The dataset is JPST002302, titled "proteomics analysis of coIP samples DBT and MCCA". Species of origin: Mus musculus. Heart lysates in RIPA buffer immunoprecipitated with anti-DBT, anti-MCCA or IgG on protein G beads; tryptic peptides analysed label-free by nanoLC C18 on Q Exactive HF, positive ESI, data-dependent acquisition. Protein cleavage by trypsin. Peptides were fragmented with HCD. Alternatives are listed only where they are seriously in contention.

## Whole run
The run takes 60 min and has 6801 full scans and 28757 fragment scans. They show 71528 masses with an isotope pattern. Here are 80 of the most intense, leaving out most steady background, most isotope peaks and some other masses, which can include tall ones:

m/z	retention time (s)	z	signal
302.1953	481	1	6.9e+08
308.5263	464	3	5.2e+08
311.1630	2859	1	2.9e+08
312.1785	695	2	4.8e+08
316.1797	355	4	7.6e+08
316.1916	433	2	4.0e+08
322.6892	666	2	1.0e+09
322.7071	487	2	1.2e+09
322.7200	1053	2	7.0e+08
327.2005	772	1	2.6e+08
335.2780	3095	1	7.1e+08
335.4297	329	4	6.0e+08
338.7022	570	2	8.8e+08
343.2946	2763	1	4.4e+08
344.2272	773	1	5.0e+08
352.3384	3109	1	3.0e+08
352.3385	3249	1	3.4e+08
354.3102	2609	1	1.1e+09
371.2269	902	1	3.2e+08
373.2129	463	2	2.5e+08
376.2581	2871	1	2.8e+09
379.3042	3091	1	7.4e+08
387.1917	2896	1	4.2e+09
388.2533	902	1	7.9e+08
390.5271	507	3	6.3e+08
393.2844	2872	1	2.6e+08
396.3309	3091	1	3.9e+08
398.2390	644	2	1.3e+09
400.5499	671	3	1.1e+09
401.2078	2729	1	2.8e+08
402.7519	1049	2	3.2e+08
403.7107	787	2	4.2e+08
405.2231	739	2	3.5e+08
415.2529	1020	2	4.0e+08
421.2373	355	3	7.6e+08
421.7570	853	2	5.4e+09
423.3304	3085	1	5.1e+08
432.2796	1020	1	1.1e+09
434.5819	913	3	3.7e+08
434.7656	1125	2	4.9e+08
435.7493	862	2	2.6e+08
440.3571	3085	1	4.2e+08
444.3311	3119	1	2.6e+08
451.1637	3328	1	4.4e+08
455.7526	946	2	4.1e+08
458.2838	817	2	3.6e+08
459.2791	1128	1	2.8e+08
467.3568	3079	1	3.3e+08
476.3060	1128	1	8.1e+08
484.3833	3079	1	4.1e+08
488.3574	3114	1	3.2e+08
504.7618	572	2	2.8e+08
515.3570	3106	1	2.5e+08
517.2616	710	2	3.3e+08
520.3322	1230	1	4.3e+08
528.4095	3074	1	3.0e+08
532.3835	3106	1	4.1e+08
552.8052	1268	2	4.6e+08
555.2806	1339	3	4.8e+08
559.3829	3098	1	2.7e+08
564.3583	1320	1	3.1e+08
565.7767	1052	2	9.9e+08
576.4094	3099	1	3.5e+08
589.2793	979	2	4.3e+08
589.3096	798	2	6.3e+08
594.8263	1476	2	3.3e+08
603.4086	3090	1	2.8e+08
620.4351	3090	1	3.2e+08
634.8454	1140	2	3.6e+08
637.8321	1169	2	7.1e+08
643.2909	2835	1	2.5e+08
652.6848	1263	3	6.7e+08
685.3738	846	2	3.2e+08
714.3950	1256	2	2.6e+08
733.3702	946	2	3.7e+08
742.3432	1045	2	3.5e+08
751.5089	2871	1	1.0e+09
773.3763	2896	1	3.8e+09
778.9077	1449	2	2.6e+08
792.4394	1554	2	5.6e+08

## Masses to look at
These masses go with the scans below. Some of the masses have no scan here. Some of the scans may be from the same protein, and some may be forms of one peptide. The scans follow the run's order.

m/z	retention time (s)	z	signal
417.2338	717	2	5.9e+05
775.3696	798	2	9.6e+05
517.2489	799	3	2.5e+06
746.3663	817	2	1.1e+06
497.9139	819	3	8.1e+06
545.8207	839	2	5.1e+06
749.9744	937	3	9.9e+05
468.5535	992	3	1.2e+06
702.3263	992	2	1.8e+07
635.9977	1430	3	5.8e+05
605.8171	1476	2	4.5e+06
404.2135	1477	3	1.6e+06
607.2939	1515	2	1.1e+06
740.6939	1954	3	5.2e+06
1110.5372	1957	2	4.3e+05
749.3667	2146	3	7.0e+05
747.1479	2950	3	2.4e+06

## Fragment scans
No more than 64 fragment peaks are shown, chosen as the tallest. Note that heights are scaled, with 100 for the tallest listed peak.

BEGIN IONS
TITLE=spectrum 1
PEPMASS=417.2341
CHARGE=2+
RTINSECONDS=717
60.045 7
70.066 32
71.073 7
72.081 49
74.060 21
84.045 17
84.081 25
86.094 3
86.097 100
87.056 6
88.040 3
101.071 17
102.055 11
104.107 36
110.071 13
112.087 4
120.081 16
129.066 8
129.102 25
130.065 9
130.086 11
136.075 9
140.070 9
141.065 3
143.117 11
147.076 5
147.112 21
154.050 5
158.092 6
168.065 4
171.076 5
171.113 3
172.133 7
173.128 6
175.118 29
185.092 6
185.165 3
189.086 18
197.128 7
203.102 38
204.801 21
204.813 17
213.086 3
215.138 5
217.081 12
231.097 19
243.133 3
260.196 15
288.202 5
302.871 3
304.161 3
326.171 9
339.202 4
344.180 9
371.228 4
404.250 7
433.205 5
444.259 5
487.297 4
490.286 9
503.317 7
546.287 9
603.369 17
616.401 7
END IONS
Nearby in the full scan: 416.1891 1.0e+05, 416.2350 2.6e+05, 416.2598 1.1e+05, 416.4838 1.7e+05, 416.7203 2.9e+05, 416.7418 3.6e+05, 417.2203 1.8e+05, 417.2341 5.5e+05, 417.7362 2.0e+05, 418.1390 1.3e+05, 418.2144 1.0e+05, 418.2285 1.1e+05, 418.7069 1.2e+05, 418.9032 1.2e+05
Likeliest peptide: TELTELK (fairly confident)
From: Keratin, type I cytoskeletal 28 (Krt28, A6BLY7) (or a close relative), a common contaminant
Interpreted peaks:
147.112,y1
260.196,y2
490.286,y4
603.369,y5
231.097,b2
344.180,b3
129.102,y1-H2O
130.086,y1-NH3
371.228,y3-H2O
213.086,b2-H2O
326.171,b3-H2O
74.060,a1
203.102,a2
84.045,imm. E-H2O
84.081,imm. K-NH3
86.097,imm. L/I
102.055,imm. E

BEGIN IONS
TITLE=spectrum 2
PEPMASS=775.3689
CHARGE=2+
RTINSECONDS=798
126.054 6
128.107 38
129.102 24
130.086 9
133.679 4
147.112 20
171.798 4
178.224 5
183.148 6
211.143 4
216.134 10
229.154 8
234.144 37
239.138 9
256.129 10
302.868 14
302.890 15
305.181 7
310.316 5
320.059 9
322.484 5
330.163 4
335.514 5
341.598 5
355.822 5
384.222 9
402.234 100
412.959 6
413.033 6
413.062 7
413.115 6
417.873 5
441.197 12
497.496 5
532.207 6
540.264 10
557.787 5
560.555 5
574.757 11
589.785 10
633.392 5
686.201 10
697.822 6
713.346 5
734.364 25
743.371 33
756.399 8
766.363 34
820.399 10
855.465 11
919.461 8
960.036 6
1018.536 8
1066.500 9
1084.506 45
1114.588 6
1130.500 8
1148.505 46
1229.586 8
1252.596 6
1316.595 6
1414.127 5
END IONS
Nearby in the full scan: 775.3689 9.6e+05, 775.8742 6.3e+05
Likeliest peptide: (ac)-LTDC(cam)VVM(ox)RDPASK (fairly confident)
From: Heterogeneous nuclear ribonucleoproteins A2/B1 (Hnrnpa2b1, O88569)
Interpreted peaks:
147.112,y1
234.144,y2
305.181,y3
402.234,y4
820.399,y7
919.461,y8
1018.536,y9
589.785,y10++
697.822,y12++
532.207,b4
1148.505,b9
574.757,b9++
1316.595,b11
129.102,y1-H2O
130.086,y1-NH3
216.134,y2-H2O
384.222,y4-H2O
756.399,y7-CH4SO
855.465,y8-CH4SO
557.787,y10-CH4SO++
1229.586,y11-CH4SO
239.138,b2-H2O
1084.506,b9-CH4SO
1130.500,b9-H2O
1252.596,b11-CH4SO
128.107,a1
229.154,a2
743.371,p-CH4SO++
766.363,p-H2O++
256.129,internal-PAS

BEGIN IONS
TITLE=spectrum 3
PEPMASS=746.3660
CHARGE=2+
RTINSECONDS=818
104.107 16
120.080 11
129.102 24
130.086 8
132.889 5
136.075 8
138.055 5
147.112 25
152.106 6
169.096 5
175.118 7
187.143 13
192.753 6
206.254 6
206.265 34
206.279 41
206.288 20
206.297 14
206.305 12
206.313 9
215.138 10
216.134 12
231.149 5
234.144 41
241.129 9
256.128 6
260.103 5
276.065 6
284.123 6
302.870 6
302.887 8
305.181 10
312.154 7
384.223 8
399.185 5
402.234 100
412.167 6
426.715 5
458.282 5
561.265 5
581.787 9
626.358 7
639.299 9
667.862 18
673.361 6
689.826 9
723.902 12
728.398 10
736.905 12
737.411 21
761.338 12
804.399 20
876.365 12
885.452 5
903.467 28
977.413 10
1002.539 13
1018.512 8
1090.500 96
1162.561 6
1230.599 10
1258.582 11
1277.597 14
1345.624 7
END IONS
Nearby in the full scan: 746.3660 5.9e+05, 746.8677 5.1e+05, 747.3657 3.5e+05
Against scan 2, this peptide measures about 58.01 Da lighter. The peaks in common include scan 2's y1, y2, y3 and y4. Shifted by that mass: that scan's b9 to 1090.500, b11 to 1258.582.
Likeliest peptide: LTDC(cam)VVMRDPASK (confident)
From: Heterogeneous nuclear ribonucleoproteins A2/B1 (Hnrnpa2b1, O88569)
Interpreted peaks:
147.112,y1
234.144,y2
305.181,y3
402.234,y4
673.361,y6
804.399,y7
903.467,y8
1002.539,y9
1162.561,y10
581.787,y10++
1277.597,y11
639.299,y11++
689.826,y12++
215.138,b2
1090.500,b9
1258.582,b11
1345.624,b12
129.102,y1-H2O
130.086,y1-NH3
216.134,y2-H2O
384.223,y4-H2O
885.452,y8-H2O
312.154,b3-H2O
187.143,a2
1230.599,a11
169.096,internal-PA
256.128,internal-PAS
260.103,internal-C(cam)V
276.065,internal-DC(cam)
284.123,internal-DPA

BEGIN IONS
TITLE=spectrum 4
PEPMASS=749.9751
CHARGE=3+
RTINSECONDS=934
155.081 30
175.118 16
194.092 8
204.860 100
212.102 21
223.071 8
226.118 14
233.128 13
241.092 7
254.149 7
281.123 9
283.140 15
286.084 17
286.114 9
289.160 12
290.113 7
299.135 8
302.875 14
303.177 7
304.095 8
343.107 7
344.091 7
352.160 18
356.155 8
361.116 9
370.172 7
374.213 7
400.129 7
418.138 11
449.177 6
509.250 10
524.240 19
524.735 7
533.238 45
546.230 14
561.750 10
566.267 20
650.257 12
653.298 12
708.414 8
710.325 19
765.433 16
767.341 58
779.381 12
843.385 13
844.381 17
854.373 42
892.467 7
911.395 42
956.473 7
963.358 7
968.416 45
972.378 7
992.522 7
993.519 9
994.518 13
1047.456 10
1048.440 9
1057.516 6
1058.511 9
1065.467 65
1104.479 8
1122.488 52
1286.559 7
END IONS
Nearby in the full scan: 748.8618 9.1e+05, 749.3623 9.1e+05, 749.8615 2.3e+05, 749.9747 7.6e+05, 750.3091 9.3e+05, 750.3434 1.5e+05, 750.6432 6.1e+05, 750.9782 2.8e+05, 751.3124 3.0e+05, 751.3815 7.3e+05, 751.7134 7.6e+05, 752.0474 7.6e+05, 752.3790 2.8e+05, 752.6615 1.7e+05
Likeliest peptide: (ac)-NM(ox)GGPYGGGNYGPGGSGGSGGYGGR (fairly confident)
From: Heterogeneous nuclear ribonucleoproteins A2/B1 (Hnrnpa2b1, O88569)
Interpreted peaks:
175.118,y1
289.160,y3
509.250,y5
566.267,y6
653.298,y7
710.325,y8
767.341,y9
854.373,y10
911.395,y11
968.416,y12
1065.467,y13
533.238,y13++
1122.488,y14
561.750,y14++
304.095,b2
361.116,b3
418.138,b4
963.358,b10
1047.456,y13-H2O
1048.440,y13-NH3
1104.479,y14-H2O
286.084,b2-H2O
343.107,b3-H2O
344.091,b3-NH3
400.129,b4-H2O
155.081,internal-GP
212.102,internal-GGP
286.114,internal-GGGN
299.135,internal-PGGS
356.155,internal-PGGSG
546.230,internal-PYGGGN

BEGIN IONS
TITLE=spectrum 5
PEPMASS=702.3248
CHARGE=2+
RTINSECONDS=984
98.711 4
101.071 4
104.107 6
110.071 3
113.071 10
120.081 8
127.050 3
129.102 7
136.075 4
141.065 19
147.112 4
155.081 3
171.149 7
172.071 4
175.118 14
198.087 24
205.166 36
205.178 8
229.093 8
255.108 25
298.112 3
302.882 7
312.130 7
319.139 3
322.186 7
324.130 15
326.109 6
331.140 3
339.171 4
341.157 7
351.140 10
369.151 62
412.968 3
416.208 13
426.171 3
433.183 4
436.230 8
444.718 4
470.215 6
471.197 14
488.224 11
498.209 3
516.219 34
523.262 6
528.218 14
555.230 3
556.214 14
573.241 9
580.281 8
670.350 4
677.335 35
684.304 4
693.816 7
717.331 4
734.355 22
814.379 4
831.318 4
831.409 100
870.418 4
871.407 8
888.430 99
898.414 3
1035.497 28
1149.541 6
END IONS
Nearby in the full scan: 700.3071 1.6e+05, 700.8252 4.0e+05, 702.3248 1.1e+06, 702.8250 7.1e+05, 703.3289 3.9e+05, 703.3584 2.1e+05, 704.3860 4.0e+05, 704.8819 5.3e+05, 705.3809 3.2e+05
Likeliest peptide: (+26)-GGGGNFGPGPGSNFR (fairly confident)
From: Heterogeneous nuclear ribonucleoproteins A2/B1 (Hnrnpa2b1, O88569)
Interpreted peaks:
175.118,y1
322.186,y2
436.230,y3
523.262,y4
580.281,y5
677.335,y6
734.355,y7
831.409,y8
416.208,y8++
888.430,y9
444.718,y9++
1035.497,y10
1149.541,y11
141.065,b2
198.087,b3
255.108,b4
369.151,b5
516.219,b6
573.241,b7
717.331,y7-NH3
814.379,y8-NH3
870.418,y9-H2O
871.407,y9-NH3
351.140,b5-H2O
498.209,b6-H2O
555.230,b7-H2O
556.214,b7-NH3
113.071,a2
341.157,a5
488.224,a6
693.816,p-NH3++
155.081,internal-GP
172.071,internal-GN
229.093,internal-GGN
319.139,internal-GNF
120.081,imm. F

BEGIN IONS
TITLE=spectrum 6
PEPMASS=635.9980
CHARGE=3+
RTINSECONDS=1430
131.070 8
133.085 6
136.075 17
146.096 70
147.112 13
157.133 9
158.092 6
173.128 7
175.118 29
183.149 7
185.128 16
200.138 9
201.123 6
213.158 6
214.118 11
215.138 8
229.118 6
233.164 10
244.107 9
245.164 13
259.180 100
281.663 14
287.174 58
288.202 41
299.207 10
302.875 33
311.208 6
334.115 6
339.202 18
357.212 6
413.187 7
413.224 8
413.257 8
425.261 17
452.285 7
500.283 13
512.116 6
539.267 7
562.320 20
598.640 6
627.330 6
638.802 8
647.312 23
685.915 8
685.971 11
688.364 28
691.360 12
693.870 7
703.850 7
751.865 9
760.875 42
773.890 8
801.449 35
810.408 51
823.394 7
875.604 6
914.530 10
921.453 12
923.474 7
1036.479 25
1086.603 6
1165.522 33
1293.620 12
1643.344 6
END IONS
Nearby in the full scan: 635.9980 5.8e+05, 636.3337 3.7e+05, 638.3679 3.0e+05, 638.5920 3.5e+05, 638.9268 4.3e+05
Likeliest peptide: (+26)-IFVGGIKEDTEEHHLR (tentative) or (+26)-LFVGGIKEDTEEHHLR (tentative)
The sequence fits with Ile and with Leu.
From: Heterogeneous nuclear ribonucleoproteins A2/B1 (Hnrnpa2b1, O88569) (or a close relative)
Interpreted peaks, assuming the first:
175.118,y1
288.202,y2
425.261,y3
562.320,y4
281.663,y4++
691.360,y5
921.453,y7
1036.479,y8
1165.522,y9
1293.620,y10
647.312,y10++
703.850,y11++
760.875,y13++
810.408,y14++
287.174,b2
500.283,b5
158.092,y1-NH3
638.802,y10-NH3++
751.865,y13-H2O++
259.180,a2
214.118,internal-VGG
299.207,internal-GIK

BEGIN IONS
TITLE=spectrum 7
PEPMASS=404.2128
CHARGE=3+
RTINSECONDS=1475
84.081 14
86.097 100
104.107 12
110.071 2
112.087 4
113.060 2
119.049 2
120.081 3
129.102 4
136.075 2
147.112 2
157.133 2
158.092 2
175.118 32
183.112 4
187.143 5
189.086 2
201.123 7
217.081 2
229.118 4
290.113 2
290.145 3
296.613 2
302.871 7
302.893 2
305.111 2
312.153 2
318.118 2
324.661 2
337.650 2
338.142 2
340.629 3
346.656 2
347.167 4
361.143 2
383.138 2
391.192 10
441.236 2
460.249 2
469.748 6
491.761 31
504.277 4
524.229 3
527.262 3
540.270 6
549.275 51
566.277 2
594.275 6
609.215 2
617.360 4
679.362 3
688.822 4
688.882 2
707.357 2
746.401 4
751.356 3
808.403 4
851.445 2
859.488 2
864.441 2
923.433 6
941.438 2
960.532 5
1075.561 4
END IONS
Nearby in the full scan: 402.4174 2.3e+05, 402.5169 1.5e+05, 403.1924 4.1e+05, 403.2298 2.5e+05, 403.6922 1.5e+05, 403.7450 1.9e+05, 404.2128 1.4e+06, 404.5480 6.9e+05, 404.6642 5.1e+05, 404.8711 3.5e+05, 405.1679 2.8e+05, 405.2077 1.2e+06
Likeliest peptide: IDTIEIITDR with a sodium ion in place of a proton (+21.982 Da) (unlocalised) (fairly confident)
From: Heterogeneous nuclear ribonucleoproteins A2/B1 (Hnrnpa2b1, O88569)
Interpreted peaks:
175.118,y1
290.145,y2
391.192,y3
504.277,y4
617.360,y5
441.236,y7++
491.761,y8++
549.275,y9++
229.118,b2
594.275,b5
707.357,b6
158.092,y1-NH3
751.356,y6-NH3
864.441,y7-NH3
540.270,y9-H2O++
312.153,b3-H2O
201.123,a2
566.277,a5
679.362,a6
189.086,internal-DT-CO
217.081,internal-DT
86.097,imm. L/I
112.087,imm. R-NH3

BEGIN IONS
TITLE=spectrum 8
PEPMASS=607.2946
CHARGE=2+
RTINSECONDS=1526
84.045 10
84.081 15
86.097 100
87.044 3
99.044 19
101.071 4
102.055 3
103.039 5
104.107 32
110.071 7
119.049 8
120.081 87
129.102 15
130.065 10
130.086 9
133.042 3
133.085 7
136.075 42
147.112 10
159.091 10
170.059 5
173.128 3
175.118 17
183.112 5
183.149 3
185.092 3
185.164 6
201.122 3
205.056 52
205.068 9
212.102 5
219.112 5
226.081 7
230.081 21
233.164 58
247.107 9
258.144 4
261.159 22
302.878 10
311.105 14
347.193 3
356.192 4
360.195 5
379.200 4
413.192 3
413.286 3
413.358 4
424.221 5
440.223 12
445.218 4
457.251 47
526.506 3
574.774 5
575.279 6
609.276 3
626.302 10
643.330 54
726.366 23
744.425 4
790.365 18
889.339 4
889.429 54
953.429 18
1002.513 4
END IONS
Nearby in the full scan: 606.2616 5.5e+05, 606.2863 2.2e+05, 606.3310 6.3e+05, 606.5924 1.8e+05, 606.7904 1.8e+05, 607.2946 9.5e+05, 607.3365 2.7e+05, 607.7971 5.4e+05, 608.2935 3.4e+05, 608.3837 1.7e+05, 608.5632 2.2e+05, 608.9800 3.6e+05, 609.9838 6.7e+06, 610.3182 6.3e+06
Likeliest peptide: FLYM(ox)WPNAR (confident)
From: Methylcrotonoyl-CoA carboxylase beta chain, mitochondrial (Mccc2, Q3ULD5)
Interpreted peaks:
175.118,y1
360.195,y3
457.251,y4
643.330,y5
790.365,y6
953.429,y7
261.159,b2
424.221,b3
440.223,y4-NH3
626.302,y5-NH3
726.366,y6-CH4SO
889.429,y7-CH4SO
1002.513,y8-CH4SO
233.164,a2
212.102,internal-PN
311.105,internal-YM(ox)
86.097,imm. L/I
120.081,imm. F
136.075,imm. Y
159.091,imm. W

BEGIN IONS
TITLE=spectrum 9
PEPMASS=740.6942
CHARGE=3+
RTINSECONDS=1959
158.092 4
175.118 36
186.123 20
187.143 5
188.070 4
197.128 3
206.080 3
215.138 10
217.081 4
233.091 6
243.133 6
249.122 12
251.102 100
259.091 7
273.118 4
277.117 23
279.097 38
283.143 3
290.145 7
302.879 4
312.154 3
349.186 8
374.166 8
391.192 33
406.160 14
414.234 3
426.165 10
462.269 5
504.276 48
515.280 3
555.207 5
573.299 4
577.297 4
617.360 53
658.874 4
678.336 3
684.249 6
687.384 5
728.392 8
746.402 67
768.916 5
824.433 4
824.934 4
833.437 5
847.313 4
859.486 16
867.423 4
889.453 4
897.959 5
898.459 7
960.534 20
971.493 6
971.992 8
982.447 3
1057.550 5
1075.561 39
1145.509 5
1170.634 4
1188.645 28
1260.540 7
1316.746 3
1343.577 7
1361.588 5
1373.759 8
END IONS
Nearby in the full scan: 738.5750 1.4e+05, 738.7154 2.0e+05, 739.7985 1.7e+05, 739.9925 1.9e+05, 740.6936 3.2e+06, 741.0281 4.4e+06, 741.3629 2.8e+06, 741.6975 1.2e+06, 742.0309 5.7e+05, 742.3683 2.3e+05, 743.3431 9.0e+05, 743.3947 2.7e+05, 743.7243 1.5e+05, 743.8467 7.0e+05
Compared with scan 7, this peptide measures about 1009.44 Da heavier. The peaks in common include scan 7's y1, y2, y3, y4 and y5.
Likeliest peptide: DYFEEYGKIDTIEIITDR (confident)
From: Heterogeneous nuclear ribonucleoproteins A2/B1 (Hnrnpa2b1, O88569)
Interpreted peaks:
175.118,y1
290.145,y2
391.192,y3
504.276,y4
617.360,y5
746.402,y6
859.486,y7
960.534,y8
1075.561,y9
1188.645,y10
1316.746,y11
658.874,y11++
1373.759,y12
687.384,y12++
768.916,y13++
833.437,y14++
897.959,y15++
971.493,y16++
279.097,b2
426.165,b3
555.207,b4
684.249,b5
847.313,b6
1145.509,b9
1260.540,b10
1361.588,b11
158.092,y1-NH3
273.118,y2-NH3
374.166,y3-NH3
728.392,y6-H2O
1057.550,y9-H2O
1170.634,y10-H2O
824.433,y14-H2O++
1343.577,b11-H2O
251.102,a2
186.123,internal-GK
187.143,internal-TI-CO
197.128,internal-TI-H2O
215.138,internal-TI
217.081,internal-DT
243.133,internal-IE
249.122,internal-FE-CO
259.091,internal-EE
277.117,internal-FE
349.186,internal-YGK
406.160,internal-FEE
414.234,internal-GKID
462.269,internal-YGKI
824.934,y14-H2O++ isotope
898.459,y15++ isotope
971.992,y16++ isotope

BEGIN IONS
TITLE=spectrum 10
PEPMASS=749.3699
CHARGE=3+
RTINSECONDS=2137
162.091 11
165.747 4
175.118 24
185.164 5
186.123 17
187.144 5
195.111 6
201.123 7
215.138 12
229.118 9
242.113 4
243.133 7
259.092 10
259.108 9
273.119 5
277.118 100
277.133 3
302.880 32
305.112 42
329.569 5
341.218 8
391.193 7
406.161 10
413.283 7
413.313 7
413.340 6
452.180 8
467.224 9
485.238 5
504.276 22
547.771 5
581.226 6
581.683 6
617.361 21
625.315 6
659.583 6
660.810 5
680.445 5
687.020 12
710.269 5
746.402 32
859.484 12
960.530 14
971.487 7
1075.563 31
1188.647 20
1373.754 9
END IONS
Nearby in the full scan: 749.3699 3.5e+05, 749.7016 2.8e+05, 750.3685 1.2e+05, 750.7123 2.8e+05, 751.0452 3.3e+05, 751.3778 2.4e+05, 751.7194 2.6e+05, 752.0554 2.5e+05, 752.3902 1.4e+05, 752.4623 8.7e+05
Relative to scan 9, this peptide measures about 26.03 Da heavier. Shared peaks include scan 9's y5, y6, y7, y8, y9, y10, y12 and y16++. Moved by the same mass: that scan's b4 to 581.226, b5 to 710.269.
Likeliest peptide: (+26)-DYFEEYGKIDTIEIITDR (fairly confident)
From: Heterogeneous nuclear ribonucleoproteins A2/B1 (Hnrnpa2b1, O88569)
Interpreted peaks:
175.118,y1
391.193,y3
504.276,y4
617.361,y5
746.402,y6
859.484,y7
960.530,y8
1075.563,y9
1188.647,y10
1373.754,y12
971.487,y16++
305.112,b2
452.180,b3
581.226,b4
710.269,b5
273.119,y2-NH3
277.118,a2
186.123,internal-GK
187.144,internal-TI-CO
201.123,internal-ID-CO
215.138,internal-TI
229.118,internal-ID
243.133,internal-IE
259.092,internal-EE
406.161,internal-FEE

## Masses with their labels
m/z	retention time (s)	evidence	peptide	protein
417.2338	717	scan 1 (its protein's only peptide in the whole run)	TELTELK	Krt28 (or a close relative), a contaminant (rests on one peptide)
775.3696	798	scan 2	(ac)-LTDC(cam)VVM(ox)RDPASK	Hnrnpa2b1
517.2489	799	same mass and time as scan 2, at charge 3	(ac)-LTDC(cam)VVM(ox)RDPASK	Hnrnpa2b1
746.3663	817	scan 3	LTDC(cam)VVMRDPASK	Hnrnpa2b1
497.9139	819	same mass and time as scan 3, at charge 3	LTDC(cam)VVMRDPASK	Hnrnpa2b1
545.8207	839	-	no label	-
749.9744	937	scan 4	(ac)-NM(ox)GGPYGGGNYGPGGSGGSGGYGGR	Hnrnpa2b1
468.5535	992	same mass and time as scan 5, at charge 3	(+26)-GGGGNFGPGPGSNFR	Hnrnpa2b1
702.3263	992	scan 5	(+26)-GGGGNFGPGPGSNFR	Hnrnpa2b1
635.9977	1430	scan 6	(+26)-IFVGGIKEDTEEHHLR (I or L uncertain)	Hnrnpa2b1 (or a close relative)
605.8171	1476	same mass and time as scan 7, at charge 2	IDTIEIITDR with a sodium ion in place of a proton (+21.982 Da); the site is not settled	Hnrnpa2b1
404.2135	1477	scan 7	IDTIEIITDR with a sodium ion in place of a proton (+21.982 Da); the site is not settled	Hnrnpa2b1
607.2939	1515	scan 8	FLYM(ox)WPNAR	Mccc2
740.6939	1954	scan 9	DYFEEYGKIDTIEIITDR	Hnrnpa2b1
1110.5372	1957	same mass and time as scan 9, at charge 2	DYFEEYGKIDTIEIITDR	Hnrnpa2b1
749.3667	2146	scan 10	(+26)-DYFEEYGKIDTIEIITDR	Hnrnpa2b1
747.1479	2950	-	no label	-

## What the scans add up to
- Scans 2, 3, 4, 5, 6, 7, 9 and 10: 6 peptides of Heterogeneous nuclear ribonucleoproteins A2/B1 (Hnrnpa2b1, O88569). These scans cover residues 47-59, 114-147, 214-228 and 326-350 of its 353 residues. 1 of the peptides could also come from a close relative.